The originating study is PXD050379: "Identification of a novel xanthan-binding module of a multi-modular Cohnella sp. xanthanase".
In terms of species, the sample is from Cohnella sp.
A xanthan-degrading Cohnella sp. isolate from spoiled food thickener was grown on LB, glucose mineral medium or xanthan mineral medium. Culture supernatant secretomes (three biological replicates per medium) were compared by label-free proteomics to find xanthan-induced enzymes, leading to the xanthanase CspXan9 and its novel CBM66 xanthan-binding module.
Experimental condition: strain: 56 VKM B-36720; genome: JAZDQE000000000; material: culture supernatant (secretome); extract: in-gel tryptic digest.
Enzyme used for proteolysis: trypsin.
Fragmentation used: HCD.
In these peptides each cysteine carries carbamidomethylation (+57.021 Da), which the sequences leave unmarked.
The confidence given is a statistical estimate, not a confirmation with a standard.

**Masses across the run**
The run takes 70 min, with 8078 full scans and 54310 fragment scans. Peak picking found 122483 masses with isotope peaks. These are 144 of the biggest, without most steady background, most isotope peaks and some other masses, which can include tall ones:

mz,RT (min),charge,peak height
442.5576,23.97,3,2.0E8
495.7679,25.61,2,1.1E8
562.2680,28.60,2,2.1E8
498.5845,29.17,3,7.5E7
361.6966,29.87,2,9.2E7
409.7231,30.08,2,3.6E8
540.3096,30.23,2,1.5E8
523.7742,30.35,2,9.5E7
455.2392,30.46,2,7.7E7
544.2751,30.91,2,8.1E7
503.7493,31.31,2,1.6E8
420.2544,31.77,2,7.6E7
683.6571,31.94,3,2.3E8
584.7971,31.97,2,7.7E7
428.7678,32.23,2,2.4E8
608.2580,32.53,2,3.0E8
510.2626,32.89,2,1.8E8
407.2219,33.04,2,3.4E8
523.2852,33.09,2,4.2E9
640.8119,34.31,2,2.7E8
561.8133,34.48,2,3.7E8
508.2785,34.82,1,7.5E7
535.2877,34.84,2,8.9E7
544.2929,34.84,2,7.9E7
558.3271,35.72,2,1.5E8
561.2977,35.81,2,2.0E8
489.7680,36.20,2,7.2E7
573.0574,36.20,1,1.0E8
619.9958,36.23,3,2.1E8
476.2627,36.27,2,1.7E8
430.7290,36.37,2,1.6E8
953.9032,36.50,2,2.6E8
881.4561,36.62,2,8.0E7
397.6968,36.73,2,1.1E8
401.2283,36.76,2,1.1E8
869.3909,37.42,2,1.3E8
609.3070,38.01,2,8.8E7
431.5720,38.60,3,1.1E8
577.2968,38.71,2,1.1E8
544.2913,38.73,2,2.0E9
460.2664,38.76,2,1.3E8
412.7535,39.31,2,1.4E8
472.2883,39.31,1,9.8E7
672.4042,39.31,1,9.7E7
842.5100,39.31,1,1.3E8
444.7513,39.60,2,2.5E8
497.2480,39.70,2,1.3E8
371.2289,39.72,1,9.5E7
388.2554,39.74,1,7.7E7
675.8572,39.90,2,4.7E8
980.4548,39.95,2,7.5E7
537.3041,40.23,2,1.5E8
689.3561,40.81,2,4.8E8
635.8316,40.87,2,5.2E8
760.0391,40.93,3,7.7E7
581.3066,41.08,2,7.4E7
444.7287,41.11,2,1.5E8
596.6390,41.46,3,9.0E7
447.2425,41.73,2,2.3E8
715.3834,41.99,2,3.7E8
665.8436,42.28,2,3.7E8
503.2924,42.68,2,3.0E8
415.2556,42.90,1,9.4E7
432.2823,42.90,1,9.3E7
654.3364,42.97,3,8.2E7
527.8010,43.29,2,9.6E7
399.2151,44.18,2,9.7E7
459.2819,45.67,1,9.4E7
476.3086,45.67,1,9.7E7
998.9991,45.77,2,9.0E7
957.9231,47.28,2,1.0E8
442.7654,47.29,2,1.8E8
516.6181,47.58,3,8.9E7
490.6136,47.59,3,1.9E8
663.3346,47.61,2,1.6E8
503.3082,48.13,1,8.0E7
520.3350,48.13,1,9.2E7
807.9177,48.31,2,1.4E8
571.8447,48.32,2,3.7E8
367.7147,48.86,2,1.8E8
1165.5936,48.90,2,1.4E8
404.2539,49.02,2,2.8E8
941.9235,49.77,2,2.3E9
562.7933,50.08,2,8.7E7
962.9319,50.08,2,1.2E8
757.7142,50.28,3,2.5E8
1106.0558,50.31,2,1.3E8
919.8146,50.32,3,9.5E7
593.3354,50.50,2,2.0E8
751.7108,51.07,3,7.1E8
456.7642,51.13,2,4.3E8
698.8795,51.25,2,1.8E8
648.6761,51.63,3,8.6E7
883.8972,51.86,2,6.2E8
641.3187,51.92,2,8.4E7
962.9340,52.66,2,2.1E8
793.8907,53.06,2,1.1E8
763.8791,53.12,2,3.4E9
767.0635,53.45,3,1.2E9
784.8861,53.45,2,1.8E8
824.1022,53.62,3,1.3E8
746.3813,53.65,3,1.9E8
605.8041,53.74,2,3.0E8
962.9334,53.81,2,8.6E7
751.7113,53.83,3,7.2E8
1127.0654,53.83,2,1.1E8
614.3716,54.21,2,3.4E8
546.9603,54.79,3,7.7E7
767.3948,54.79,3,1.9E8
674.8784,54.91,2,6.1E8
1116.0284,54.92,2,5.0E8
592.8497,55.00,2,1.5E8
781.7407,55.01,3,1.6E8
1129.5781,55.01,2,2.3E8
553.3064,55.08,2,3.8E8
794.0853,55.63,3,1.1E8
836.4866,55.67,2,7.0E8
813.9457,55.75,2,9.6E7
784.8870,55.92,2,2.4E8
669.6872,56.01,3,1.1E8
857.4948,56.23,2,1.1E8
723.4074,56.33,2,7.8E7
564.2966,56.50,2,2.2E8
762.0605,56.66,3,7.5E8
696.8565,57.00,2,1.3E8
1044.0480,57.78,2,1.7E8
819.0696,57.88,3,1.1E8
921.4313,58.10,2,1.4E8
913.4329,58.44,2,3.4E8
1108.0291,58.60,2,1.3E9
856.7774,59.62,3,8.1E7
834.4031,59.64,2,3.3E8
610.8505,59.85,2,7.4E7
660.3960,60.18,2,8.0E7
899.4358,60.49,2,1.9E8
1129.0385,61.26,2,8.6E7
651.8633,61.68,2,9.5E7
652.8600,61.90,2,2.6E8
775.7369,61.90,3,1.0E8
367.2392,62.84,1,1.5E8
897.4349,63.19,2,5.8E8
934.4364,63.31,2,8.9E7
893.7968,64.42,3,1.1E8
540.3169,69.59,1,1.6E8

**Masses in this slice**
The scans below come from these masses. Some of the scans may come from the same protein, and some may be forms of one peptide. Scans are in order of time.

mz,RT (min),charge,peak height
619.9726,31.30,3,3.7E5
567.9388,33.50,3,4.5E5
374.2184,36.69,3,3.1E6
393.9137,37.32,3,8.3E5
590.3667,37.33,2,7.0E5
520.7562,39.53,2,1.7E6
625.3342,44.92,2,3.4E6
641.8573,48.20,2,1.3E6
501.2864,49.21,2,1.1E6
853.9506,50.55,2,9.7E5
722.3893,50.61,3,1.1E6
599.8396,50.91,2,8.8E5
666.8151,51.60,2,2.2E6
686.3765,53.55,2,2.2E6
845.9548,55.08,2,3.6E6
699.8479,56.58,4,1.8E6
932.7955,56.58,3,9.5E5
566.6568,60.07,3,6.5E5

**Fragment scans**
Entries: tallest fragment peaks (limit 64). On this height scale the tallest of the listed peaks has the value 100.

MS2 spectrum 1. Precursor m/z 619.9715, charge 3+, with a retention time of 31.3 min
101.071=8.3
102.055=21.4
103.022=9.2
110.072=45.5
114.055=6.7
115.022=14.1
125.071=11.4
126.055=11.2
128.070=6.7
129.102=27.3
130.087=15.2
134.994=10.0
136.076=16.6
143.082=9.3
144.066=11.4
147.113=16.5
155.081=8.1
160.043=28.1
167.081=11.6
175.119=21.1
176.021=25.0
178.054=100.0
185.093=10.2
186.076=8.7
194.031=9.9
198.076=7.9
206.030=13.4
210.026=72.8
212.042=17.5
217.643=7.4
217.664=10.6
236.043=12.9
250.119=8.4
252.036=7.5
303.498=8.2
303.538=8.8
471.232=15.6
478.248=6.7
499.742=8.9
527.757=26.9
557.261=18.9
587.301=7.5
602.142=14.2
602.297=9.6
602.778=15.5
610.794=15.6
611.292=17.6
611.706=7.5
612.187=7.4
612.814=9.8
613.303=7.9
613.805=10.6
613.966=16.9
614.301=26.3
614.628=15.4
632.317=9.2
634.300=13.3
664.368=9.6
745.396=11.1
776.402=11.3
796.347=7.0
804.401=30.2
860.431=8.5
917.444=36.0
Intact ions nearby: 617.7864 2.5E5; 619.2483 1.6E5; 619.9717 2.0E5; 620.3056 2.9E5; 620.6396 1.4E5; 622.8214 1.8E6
What each peak is:
y1	175.119
y5	632.317
y6	745.396
y7	860.431
y8	917.444
y9 2+	527.757
y11 2+	612.814
b6	634.300
b8	804.401
b9 2+	471.232
b10 2+	499.742
b11 2+	557.261
b12 2+	613.805
precursor-H2O 3+	613.966
precursor-NH3 3+	614.301
immonium Q	101.071
immonium H	110.072
immonium Y	136.076
Peptide call: RGYAADGLHGDLSQNQR
Confidence: fairly confident

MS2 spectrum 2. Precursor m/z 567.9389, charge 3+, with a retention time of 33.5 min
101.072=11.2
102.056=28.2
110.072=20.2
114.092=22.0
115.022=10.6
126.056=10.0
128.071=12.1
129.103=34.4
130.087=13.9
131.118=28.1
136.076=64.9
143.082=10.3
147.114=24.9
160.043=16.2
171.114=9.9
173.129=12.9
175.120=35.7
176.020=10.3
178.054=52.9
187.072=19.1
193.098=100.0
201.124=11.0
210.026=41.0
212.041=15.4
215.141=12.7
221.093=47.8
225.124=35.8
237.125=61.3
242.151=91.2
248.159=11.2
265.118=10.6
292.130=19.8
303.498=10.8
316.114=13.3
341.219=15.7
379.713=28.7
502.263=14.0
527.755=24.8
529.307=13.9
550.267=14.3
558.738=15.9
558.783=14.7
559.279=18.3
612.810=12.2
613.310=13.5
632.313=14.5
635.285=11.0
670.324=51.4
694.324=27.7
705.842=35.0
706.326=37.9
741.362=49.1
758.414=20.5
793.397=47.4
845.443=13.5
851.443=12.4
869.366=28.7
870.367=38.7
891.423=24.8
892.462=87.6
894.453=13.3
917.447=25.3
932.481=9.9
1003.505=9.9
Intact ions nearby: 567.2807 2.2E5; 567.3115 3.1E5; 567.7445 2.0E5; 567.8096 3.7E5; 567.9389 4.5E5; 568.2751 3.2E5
Relative to scan 1, this peptide measures about 156.10 Da lighter. Recurring here: scan 1's y1, y5, y8, y9 2+ and y11 2+.
What each peak is:
y1	175.120
y5	632.313
y8	917.447
y9 2+	527.755
y11 2+	612.810
y12 2+	670.324
y13 2+	705.842
y14 2+	741.362
b2	221.093
b3	292.130
a2	193.098
immonium Q	101.072
immonium H	110.072
immonium Y	136.076
y11 2+ M+1	613.310
Peptide call: GYAADGLHGDLSQNQR
Confidence: confident

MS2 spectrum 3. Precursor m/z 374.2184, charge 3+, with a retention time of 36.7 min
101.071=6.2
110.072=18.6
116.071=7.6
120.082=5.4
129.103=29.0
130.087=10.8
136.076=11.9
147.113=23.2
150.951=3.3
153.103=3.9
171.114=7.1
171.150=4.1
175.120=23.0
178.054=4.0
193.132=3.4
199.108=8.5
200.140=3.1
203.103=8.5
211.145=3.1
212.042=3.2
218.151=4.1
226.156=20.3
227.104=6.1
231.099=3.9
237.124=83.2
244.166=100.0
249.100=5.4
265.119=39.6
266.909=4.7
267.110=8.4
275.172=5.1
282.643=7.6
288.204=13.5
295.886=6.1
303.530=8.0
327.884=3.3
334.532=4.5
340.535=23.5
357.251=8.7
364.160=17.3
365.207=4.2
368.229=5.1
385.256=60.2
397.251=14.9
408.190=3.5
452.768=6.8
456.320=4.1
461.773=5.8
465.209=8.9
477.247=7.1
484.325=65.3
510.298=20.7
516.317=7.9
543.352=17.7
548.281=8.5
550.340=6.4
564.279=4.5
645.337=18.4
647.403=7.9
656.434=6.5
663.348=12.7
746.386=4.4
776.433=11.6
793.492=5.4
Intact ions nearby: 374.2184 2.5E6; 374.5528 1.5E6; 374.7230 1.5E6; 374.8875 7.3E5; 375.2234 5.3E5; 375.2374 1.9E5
What each peak is:
y1	147.113
y2	244.166
y3	357.251
y4	456.320
y5	543.352
y6	656.434
y7	793.492
y7 2+	397.251
y8 2+	461.773
y9 2+	510.298
y9 3+	340.535
b2	199.108
b4	465.209
y1-H2O	129.103
y1-NH3	130.087
y2-H2O	226.156
y8-H2O 2+	452.768
b7-H2O	746.386
a2	171.114
internal PEH	364.160
internal PEHI	477.247
internal PEHIS	564.279
internal PEHISV	663.348
immonium H	110.072
Peptide call: TPEHISVIPK
Confidence: confident

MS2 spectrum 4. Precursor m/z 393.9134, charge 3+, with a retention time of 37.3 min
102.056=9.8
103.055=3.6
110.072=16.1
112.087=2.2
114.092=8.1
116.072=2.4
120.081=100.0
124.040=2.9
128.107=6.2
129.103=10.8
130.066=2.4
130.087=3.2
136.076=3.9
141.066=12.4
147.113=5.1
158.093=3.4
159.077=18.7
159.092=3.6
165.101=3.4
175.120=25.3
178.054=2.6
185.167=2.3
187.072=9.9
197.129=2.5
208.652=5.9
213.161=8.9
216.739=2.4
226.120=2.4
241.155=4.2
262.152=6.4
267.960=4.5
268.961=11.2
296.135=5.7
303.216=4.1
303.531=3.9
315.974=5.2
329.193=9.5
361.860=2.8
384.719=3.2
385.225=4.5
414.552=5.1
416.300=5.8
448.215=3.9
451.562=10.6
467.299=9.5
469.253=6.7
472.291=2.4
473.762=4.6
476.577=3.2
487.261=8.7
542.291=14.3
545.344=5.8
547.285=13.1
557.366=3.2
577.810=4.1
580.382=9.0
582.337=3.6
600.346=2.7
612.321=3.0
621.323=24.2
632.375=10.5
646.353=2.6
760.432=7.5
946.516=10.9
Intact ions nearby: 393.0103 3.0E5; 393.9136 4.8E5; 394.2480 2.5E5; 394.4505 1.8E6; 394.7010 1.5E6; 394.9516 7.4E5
What each peak is:
y1	175.120
y3	329.193
y3 2+	165.101
y5	487.261
y6	600.346
b4	467.299
b5	580.382
y1-NH3	158.093
y5-H2O	469.253
y6-H2O	582.337
immonium R-NH3	112.087
Peptide call: KPQIIIGTPGR
Confidence: confident

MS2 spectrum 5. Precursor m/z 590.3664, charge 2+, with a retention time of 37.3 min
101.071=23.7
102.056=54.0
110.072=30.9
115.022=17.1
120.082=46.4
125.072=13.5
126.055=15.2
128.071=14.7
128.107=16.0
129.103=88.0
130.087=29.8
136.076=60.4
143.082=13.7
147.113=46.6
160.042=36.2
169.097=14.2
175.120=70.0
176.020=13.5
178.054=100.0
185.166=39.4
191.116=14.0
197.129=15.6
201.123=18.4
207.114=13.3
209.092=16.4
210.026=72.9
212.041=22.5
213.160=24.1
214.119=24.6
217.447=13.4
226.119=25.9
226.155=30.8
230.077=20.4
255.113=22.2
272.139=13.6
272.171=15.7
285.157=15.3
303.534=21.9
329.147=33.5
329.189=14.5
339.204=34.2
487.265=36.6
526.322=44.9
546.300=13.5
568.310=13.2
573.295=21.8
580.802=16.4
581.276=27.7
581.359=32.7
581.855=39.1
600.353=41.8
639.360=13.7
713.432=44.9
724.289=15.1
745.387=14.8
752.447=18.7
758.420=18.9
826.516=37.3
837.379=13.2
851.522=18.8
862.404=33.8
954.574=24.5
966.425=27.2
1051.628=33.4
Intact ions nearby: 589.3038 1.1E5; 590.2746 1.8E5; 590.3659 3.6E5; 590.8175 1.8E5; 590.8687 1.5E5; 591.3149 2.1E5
The same neutral mass as scan 4, at another charge and at about the same time. Recurring here: scan 4's y1, y3, y5 and y6.
What each peak is:
y1	175.120
y3	329.189
y5	487.265
y6	600.353
y7	713.432
y8	826.516
y9	954.574
y10	1051.628
y10 2+	526.322
b2	226.155
b8	851.522
precursor-H2O 2+	581.359
precursor-NH3 2+	581.855
internal PQI	339.204
immonium Q	101.071
Peptide call: KPQIIIGTPGR
Confidence: confident

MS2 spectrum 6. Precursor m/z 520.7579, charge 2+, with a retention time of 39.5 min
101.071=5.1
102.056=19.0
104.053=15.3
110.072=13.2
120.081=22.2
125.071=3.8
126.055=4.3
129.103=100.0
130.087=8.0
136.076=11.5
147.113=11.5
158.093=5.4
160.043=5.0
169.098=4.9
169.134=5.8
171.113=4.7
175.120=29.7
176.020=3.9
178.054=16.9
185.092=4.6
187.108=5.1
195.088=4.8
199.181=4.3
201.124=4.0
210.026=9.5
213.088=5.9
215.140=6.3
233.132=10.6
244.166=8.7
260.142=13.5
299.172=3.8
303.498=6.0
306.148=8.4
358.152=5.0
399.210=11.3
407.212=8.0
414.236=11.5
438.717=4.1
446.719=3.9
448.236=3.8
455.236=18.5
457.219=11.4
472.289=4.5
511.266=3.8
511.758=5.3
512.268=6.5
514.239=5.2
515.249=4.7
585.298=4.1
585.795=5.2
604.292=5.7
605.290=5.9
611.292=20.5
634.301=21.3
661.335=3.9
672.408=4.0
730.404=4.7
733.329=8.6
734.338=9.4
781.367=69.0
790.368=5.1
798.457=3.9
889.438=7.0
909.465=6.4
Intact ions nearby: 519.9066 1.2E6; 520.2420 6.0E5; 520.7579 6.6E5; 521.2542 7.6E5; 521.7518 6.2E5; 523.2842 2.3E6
What each peak is:
y1	175.120
y3	448.236
y5	634.301
y6	781.367
y7	909.465
y7 2+	455.236
b2	260.142
b3	407.212
y1-NH3	158.093
y7-NH3 2+	446.719
immonium M	104.053
immonium F	120.081
Peptide call: MKFDALCR
Confidence: fairly confident

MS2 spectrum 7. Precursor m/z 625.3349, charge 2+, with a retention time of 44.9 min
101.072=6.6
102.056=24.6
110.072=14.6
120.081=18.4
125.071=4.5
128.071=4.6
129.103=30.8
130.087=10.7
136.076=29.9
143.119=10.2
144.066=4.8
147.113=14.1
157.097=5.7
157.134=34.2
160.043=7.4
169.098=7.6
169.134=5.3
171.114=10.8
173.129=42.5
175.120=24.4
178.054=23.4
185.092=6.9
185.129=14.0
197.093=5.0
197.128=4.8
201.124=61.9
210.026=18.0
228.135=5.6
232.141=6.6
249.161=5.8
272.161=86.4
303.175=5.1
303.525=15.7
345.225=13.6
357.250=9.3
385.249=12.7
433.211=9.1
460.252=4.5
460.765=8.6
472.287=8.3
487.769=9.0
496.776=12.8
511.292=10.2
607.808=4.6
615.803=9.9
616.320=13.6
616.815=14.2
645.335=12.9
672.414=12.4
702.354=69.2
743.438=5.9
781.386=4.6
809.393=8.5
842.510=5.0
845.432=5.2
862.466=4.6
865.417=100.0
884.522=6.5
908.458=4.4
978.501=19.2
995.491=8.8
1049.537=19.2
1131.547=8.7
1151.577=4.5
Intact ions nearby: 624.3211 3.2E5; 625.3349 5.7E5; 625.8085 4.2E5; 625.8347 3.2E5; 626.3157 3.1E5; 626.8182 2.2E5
What each peak is:
y1	175.120
y2	232.141
y3	345.225
y4	460.252
y6	645.335
y7	702.354
y8	865.417
y8 2+	433.211
y9	978.501
y10	1049.537
b2	201.124
b3	272.161
b4	385.249
a2	173.129
a4	357.250
precursor-H2O 2+	616.320
precursor-NH3 2+	616.815
internal IG-CO	143.119
internal LA-CO	157.134
internal IG	171.114
internal LA	185.129
immonium Q	101.072
immonium Y	136.076
Peptide call: SLAIYGGQDIGR
Confidence: confident

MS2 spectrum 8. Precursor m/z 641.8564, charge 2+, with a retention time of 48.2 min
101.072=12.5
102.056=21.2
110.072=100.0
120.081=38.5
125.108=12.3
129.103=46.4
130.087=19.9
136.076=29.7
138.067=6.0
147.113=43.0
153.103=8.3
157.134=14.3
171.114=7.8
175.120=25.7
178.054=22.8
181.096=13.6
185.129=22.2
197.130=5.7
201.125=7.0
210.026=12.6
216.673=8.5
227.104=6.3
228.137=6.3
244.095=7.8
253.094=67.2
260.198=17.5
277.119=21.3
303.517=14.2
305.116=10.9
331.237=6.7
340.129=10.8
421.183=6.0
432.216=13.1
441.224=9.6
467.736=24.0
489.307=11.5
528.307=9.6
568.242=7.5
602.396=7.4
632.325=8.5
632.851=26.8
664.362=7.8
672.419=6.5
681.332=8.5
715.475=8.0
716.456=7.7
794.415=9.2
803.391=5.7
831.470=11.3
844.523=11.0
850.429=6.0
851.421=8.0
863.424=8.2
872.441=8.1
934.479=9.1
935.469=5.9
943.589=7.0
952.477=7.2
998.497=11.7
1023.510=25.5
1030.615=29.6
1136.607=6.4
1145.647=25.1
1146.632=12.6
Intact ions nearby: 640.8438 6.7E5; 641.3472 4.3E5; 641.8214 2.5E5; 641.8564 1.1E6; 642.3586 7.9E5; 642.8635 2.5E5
What each peak is:
y1	147.113
y2	260.198
y3	331.237
y5	489.307
y6	602.396
y7	715.475
y8	844.523
y9	943.589
y10	1030.615
y11	1145.647
b2	253.094
b3	340.129
b5	568.242
b6	681.332
b7	794.415
b8 2+	441.224
b9	952.477
b10	1023.510
b11	1136.607
y1-H2O	129.103
y1-NH3	130.087
b4-H2O	421.183
b8-H2O	863.424
b8-H2O 2+	432.216
b9-H2O	934.479
b9-H2O 2+	467.736
precursor-H2O 2+	632.851
internal AI-CO	157.134
internal AI	185.129
internal LS	201.125
immonium E	102.056
immonium H	110.072
Peptide call: HDSVELLSAAIK
Confidence: confident

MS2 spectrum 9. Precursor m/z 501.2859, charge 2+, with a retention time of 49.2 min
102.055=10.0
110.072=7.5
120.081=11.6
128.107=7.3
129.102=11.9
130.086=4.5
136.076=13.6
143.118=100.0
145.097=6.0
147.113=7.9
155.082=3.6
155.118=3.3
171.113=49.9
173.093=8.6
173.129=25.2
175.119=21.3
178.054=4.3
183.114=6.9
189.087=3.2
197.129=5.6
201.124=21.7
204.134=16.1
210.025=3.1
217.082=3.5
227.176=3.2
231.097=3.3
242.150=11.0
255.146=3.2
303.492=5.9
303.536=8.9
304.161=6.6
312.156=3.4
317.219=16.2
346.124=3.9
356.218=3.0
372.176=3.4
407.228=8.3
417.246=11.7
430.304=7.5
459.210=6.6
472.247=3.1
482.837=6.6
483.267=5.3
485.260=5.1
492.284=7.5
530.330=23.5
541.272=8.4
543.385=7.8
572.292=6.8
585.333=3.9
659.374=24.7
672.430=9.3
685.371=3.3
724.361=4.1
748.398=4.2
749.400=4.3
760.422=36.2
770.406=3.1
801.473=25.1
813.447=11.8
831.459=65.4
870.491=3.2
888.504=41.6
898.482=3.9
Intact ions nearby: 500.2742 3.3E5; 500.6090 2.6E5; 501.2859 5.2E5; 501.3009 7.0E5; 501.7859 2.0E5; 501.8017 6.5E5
What each peak is:
y1	175.119
y2	304.161
y3	417.246
y4	530.330
y5	659.374
y6	760.422
y7	831.459
b2	171.113
b3	242.150
y7-H2O	813.447
y7-H2O 2+	407.228
a2	143.118
precursor-H2O 2+	492.284
internal AT-CO	145.097
internal AT-H2O	155.082
internal AT	173.093
internal LL	227.176
internal TE	231.097
internal ELL	356.218
internal ELLE	485.260
immonium E	102.055
Peptide call: GIATELLER
Confidence: confident
Likely interfering peptide: LSEELLLGK (2+, m/z 501.30): y1 147.113, b2 201.124, y2 204.134, y3 317.219, y4 430.304, b4 459.210, y5 543.385, b5 572.292, y6 672.430, y7 801.473, y8 888.504

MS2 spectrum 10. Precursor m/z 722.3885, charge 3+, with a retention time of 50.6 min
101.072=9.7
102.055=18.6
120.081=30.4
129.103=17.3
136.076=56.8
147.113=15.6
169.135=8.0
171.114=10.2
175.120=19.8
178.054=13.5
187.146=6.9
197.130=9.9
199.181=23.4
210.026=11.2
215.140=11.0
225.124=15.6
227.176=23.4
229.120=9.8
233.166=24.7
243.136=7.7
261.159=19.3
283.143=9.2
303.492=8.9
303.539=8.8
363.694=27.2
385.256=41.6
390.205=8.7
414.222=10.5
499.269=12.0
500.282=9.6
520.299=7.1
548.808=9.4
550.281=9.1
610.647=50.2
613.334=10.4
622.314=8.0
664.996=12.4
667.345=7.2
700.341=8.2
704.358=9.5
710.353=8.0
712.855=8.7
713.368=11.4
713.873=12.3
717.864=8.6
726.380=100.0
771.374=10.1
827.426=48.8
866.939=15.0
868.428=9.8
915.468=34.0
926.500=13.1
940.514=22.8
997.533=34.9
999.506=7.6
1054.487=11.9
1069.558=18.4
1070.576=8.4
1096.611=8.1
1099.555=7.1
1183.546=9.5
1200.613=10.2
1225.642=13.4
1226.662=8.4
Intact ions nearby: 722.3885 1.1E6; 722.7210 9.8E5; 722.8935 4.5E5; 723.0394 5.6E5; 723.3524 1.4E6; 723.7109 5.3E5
What each peak is:
y1	175.120
y3	385.256
y4	500.282
y6	726.380
y6 2+	363.694
y8	940.514
y9	1069.558
b2	227.176
b8	827.426
b8 2+	414.222
b9	926.500
b10	997.533
b10 2+	499.269
b11	1096.611
b11 2+	548.808
b12	1225.642
b12 2+	613.334
a2	199.181
internal VA	171.114
internal LT-CO	187.146
internal LT-H2O	197.130
internal LT	215.140
internal EL-H2O	225.124
internal VE	229.120
internal EL	243.136
immonium E	102.055
Peptide call: LLAGDKNDVAVELTPEDPIR
Confidence: confident

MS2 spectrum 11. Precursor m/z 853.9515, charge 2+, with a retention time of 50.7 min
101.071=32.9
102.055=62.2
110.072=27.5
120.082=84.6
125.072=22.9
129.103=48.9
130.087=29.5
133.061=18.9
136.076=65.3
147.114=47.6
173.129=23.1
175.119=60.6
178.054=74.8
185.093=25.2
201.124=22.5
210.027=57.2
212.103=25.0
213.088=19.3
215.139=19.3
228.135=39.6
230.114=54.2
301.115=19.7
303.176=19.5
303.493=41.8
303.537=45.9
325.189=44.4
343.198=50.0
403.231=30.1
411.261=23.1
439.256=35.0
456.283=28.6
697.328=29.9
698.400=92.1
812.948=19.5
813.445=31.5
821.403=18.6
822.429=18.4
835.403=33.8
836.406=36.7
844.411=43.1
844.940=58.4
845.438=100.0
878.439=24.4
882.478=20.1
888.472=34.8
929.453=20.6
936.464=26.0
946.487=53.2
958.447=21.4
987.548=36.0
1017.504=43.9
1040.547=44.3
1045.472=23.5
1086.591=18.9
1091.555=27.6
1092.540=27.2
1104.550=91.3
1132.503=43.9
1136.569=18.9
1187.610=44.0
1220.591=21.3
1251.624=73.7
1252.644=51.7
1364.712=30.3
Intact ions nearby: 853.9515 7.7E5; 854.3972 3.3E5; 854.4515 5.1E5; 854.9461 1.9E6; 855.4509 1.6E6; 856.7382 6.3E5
What each peak is:
y1	175.119
y2	303.176
y6	698.400
y7	845.438
y8	946.487
y9	1017.504
y10	1104.550
y11	1251.624
y12	1364.712
b2	230.114
b3	343.198
b4	456.283
y8-CH4SO	882.478
y8-NH3	929.453
y10-CH4SO	1040.547
b2-H2O	212.103
b2-NH3	213.088
b3-H2O	325.189
b4-NH3	439.256
a1	101.071
precursor-H2O 2+	844.940
internal TL	215.139
internal NI	228.135
immonium F	120.082
Peptide call: QTLLFSATM(ox)PANIQR
Confidence: confident

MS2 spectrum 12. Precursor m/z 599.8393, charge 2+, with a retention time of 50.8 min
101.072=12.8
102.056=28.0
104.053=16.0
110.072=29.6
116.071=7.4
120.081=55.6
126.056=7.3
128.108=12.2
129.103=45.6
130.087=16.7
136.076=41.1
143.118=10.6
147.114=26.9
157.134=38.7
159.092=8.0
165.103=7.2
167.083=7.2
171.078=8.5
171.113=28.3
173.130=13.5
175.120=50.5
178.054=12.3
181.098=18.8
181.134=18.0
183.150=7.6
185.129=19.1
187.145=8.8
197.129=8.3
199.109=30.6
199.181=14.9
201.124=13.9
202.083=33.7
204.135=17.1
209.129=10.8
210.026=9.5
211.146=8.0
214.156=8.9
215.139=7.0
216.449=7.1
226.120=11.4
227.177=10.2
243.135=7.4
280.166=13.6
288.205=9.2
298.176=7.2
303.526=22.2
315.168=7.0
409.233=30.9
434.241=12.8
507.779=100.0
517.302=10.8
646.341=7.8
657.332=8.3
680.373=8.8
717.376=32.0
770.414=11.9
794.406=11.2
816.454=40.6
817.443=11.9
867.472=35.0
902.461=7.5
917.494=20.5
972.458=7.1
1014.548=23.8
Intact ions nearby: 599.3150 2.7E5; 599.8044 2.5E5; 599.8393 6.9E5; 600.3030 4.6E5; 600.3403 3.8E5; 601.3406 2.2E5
What each peak is:
y1	147.114
y2	204.135
y6	646.341
y7	717.376
y8	816.454
y9	917.494
y10	1014.548
y10 2+	507.779
b2	185.129
y1-H2O	129.103
y1-NH3	130.087
y3-H2O	315.168
a2	157.134
internal PTV-H2O	280.166
internal PTV	298.176
immonium E	102.056
Peptide call: ALPTVAE(me)AVEGK
Confidence: doubtful
Alternatives: ALPTVAEAVE(me)GK - doubtful

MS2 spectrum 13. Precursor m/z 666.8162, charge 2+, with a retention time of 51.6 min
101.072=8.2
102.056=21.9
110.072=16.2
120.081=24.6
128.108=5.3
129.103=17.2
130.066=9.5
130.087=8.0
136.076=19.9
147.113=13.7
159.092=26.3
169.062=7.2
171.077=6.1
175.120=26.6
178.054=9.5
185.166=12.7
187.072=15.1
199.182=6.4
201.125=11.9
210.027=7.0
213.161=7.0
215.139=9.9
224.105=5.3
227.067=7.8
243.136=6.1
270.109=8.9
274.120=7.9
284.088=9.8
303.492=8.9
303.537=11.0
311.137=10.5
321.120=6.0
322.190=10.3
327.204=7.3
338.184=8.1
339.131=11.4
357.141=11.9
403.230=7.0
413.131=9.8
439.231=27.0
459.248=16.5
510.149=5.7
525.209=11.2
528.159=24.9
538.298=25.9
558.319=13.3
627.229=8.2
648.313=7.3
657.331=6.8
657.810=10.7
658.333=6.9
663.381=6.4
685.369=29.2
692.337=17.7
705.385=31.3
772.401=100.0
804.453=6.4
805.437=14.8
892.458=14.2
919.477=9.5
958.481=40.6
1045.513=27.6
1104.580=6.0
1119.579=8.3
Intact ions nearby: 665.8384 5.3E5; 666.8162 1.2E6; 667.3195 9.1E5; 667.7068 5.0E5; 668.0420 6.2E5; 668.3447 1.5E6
What each peak is:
y1	175.120
y2	338.184
y3	439.231
y4	538.298
y5	685.369
y6	772.401
y7	958.481
y8	1045.513
b2	187.072
b2-H2O	169.062
b3-H2O	270.109
b4-H2O	357.141
a1	102.056
precursor-H2O 2+	657.810
internal VT	201.125
internal SW	274.120
immonium F	120.081
immonium Y	136.076
immonium W	159.092
Peptide call: EGTSWSFVTYR
Confidence: confident

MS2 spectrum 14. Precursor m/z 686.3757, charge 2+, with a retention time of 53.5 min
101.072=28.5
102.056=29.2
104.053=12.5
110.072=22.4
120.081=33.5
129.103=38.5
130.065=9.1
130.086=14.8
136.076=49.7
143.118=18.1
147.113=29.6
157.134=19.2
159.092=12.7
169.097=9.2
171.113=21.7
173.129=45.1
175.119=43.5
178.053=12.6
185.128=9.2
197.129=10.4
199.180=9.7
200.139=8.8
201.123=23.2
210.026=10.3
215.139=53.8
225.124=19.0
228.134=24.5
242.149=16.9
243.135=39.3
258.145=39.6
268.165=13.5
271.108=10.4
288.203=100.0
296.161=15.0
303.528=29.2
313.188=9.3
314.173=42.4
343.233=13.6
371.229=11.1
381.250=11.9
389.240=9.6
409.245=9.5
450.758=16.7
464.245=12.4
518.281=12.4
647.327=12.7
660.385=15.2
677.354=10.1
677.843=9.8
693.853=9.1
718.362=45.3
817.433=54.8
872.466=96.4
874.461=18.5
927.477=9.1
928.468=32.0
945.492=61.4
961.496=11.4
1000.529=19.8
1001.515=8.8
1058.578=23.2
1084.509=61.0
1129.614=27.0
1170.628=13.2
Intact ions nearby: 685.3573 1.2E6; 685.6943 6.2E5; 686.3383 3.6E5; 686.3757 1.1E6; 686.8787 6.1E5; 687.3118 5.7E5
What each peak is:
y1	147.113
y3	389.240
y4	518.281
y5	647.327
y6	718.362
y7	817.433
y8	945.492
y9	1058.578
y10	1129.614
b2	243.135
b3	314.173
y1-H2O	129.103
y1-NH3	130.086
y2-H2O	258.145
y3-H2O	371.229
y8-H2O	927.477
y8-NH3	928.468
y8-H2O 2+	464.245
b2-H2O	225.124
b3-H2O	296.161
b4-H2O	409.245
a1	102.056
a2	215.139
internal AIQ	313.188
immonium Q	101.072
Peptide call: ELAIQVAEEIEK
Confidence: confident

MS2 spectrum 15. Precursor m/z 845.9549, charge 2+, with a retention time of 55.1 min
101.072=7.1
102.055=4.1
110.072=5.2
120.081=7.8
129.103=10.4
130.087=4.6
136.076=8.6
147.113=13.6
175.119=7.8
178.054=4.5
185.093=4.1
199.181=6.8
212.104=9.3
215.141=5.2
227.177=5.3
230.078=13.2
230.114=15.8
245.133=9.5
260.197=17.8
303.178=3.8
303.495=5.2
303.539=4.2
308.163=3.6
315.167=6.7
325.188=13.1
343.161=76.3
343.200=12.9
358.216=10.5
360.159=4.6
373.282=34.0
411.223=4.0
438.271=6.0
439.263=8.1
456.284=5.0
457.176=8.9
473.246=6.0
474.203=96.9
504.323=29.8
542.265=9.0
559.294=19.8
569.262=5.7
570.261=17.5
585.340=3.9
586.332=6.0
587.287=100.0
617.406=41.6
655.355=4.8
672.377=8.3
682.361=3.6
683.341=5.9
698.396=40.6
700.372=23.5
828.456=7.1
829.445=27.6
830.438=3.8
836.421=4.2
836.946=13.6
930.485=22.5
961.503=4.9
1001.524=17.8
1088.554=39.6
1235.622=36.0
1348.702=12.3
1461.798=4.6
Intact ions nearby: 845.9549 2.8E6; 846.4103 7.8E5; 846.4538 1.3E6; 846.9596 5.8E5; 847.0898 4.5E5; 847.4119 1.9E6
Compared with scan 11, this peptide measures about 15.99 Da lighter. The peaks in common include that scan's b2, b3, b4, y1, y2 and y6. Shifted by that mass: scan 11's y7 to 829.445, y8 to 930.485, y9 to 1001.524, y10 to 1088.554, y11 to 1235.622.
What each peak is:
y1	175.119
y2	303.178
y6	698.396
y7	829.445
y8	930.485
y9	1001.524
y10	1088.554
y11	1235.622
y12	1348.702
y13	1461.798
b2	230.114
b3	343.200
b4	456.284
b2-H2O	212.104
b3-H2O	325.188
b4-H2O	438.271
b5-H2O	585.340
b6-H2O	672.377
a1	101.072
precursor-H2O 2+	836.946
immonium F	120.081
Peptide call: QTLLFSATMPANIQR
Confidence: confident

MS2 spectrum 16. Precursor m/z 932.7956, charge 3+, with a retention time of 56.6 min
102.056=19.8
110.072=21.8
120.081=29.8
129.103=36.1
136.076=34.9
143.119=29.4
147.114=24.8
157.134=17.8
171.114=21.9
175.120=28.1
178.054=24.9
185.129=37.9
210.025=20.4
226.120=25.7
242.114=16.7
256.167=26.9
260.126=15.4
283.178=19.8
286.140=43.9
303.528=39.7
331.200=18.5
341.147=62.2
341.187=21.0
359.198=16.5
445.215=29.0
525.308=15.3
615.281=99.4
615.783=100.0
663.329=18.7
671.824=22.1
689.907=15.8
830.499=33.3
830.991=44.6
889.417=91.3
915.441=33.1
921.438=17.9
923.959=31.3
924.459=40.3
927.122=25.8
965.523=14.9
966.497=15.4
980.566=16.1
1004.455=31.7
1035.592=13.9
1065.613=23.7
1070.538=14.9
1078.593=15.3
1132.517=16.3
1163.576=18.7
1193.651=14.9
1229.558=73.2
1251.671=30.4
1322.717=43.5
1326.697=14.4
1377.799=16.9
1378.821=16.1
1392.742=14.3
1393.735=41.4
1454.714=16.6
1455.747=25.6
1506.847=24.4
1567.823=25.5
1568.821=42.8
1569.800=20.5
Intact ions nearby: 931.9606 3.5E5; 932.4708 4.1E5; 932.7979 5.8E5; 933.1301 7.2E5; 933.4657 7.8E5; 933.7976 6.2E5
What each peak is:
y1	175.120
y5	663.329
y7	889.417
y7 2+	445.215
y8	1004.455
y9	1132.517
y10	1229.558
y10 2+	615.281
y11 2+	671.824
b2	171.114
b3	286.140
b10	965.523
b11	1078.593
b14	1454.714
b15	1567.823
a2	143.119
precursor-NH3 3+	927.122
internal PQD	341.147
immonium E	102.056
immonium H	110.072
immonium F	120.081
immonium Y	136.076
y10 2+ M+1	615.783
b15 M+1	1568.821
Peptide call: GLDVSGVTHVINFDLPQDPESYTHR
Confidence: fairly confident

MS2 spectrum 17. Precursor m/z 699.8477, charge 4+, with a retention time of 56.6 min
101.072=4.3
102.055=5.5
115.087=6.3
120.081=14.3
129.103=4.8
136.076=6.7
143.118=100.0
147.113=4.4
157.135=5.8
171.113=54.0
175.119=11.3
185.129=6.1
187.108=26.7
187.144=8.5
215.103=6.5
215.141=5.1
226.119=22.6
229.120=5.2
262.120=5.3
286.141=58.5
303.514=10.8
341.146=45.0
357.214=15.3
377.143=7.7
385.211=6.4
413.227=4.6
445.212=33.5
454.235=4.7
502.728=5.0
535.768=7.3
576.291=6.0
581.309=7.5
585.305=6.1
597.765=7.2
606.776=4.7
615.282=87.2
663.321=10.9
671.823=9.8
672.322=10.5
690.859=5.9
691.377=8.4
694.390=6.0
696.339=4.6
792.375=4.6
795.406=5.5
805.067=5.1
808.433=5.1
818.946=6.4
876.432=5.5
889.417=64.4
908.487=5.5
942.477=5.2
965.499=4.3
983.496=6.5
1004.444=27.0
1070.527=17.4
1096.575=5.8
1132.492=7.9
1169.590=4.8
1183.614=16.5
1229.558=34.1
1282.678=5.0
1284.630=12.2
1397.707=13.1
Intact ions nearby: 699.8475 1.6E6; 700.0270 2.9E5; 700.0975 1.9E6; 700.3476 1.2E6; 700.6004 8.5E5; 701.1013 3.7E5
Same neutral mass as scan 16, at another charge and at about the same time. The peaks in common include scan 16's y1, y5, y7, y7 2+, y8, y10, y10 2+ and y11 2+.
What each peak is:
y1	175.119
y3	413.227
y4	576.291
y5	663.321
y7	889.417
y7 2+	445.212
y8	1004.444
y8 2+	502.728
y10	1229.558
y10 2+	615.282
y11 2+	671.823
b2	171.113
b3	286.141
b4	385.211
b10	965.499
b5-H2O	454.235
a2	143.118
a4	357.214
internal VS	187.108
internal DV	215.103
internal PQ	226.119
internal LD	229.120
internal NF	262.120
internal PQD	341.146
immonium Q	101.072
immonium E	102.055
immonium F	120.081
immonium Y	136.076
y11 2+ M+1	672.322
Peptide call: GLDVSGVTHVINFDLPQDPESYTHR
Confidence: confident

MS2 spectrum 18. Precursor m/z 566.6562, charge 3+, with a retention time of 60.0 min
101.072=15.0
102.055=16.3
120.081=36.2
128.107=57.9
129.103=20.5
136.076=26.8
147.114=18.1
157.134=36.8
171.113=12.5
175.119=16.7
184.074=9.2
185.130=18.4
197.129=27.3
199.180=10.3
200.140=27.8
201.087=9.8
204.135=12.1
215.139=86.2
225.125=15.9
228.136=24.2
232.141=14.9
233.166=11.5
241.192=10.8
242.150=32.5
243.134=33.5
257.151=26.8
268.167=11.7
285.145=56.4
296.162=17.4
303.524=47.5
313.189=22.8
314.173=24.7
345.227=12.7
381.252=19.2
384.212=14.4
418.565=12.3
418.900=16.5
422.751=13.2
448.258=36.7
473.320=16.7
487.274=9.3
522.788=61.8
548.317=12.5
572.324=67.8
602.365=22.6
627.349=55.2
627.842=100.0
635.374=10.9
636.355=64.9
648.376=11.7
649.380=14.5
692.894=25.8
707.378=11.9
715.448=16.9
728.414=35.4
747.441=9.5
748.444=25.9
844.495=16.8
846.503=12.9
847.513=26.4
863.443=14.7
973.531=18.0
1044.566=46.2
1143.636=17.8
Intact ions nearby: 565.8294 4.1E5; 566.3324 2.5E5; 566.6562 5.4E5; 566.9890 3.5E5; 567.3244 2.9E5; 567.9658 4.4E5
Compared with scan 14, this peptide measures about 326.21 Da heavier. Recurring here: that scan's b2 and b3. Moved by the same mass: scan 14's y1 to 473.320 (y4 here), y3 to 715.448 (y6 here), y4 to 844.495 (y7 here), y5 to 973.531 (y8 here), y6 to 1044.566 (y9 here).
What each peak is:
y1	175.119
y2	232.141
y3	345.227
y4	473.320
y5	602.365
y6	715.448
y7	844.495
y7 2+	422.751
y8	973.531
y8 2+	487.274
y9	1044.566
y9 2+	522.788
y10	1143.636
y10 2+	572.324
y11 2+	636.355
y12 2+	692.894
y13 2+	728.414
b2	243.134
b3	314.173
y11-H2O 2+	627.349
y11-NH3 2+	627.842
b2-H2O	225.125
b3-H2O	296.162
a1	102.055
a2	215.139
internal LA-CO	157.134
internal VA	171.113
internal LA	185.130
internal QV-CO	200.140
internal AE	201.087
internal QV	228.136
internal IQ	242.150
internal AIQ	313.189
immonium Q	101.072
Peptide call: ELAIQVAEEIEKLGR
Confidence: confident

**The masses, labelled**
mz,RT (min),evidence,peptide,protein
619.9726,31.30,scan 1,RGYAADGLHGDLSQNQR,DEAD/DEAH box helicase (A0ABT6TF54)
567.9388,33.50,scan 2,GYAADGLHGDLSQNQR,DEAD/DEAH box helicase (A0ABT6TF54)
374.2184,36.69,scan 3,TPEHISVIPK,DEAD/DEAH box helicase (A0ABT6TF54)
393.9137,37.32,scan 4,KPQIIIGTPGR,DEAD/DEAH box helicase (A0ABT6TF54)
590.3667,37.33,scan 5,KPQIIIGTPGR,DEAD/DEAH box helicase (A0ABT6TF54)
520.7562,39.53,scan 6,MKFDALCR,DEAD/DEAH box helicase (A0ABT6TF54)
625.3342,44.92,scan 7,SLAIYGGQDIGR,DEAD/DEAH box helicase (A0ABT6TF54)
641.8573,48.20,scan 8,HDSVELLSAAIK,DEAD/DEAH box helicase (A0ABT6TF54)
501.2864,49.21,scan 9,GIATELLER,DEAD/DEAH box helicase (A0ABT6TF54)
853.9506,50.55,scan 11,QTLLFSATM(ox)PANIQR,DEAD/DEAH box helicase (A0ABT6TF54)
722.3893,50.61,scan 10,LLAGDKNDVAVELTPEDPIR,DEAD/DEAH box helicase (A0ABT6TF54)
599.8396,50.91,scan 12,ALPTVAE(me)AVEGK (only a guess),"DEAD/DEAH box helicase (A0ABT6TF54), if the peptide is right"
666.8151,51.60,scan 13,EGTSWSFVTYR,DEAD/DEAH box helicase (A0ABT6TF54)
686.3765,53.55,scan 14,ELAIQVAEEIEK,DEAD/DEAH box helicase (A0ABT6TF54)
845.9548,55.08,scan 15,QTLLFSATMPANIQR,DEAD/DEAH box helicase (A0ABT6TF54)
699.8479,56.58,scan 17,GLDVSGVTHVINFDLPQDPESYTHR,DEAD/DEAH box helicase (A0ABT6TF54)
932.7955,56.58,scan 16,GLDVSGVTHVINFDLPQDPESYTHR,DEAD/DEAH box helicase (A0ABT6TF54)
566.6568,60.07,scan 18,ELAIQVAEEIEKLGR,DEAD/DEAH box helicase (A0ABT6TF54)

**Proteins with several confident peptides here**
- Scans 1, 2, 3, 4, 5, 6, 7, 8, 9, 10, 11, 13, 14, 15, 16, 17 and 18: 14 peptides of DEAD/DEAH box helicase (KB449_08100, A0ABT6TF54, Cohnella hashimotonis). These scans cover residues 81-95, 101-112, 120-130, 177-191, 199-208, 227-234, 264-280, 304-328, 338-348 and 403-443 of its 551 residues. Scan 12 may belong here too.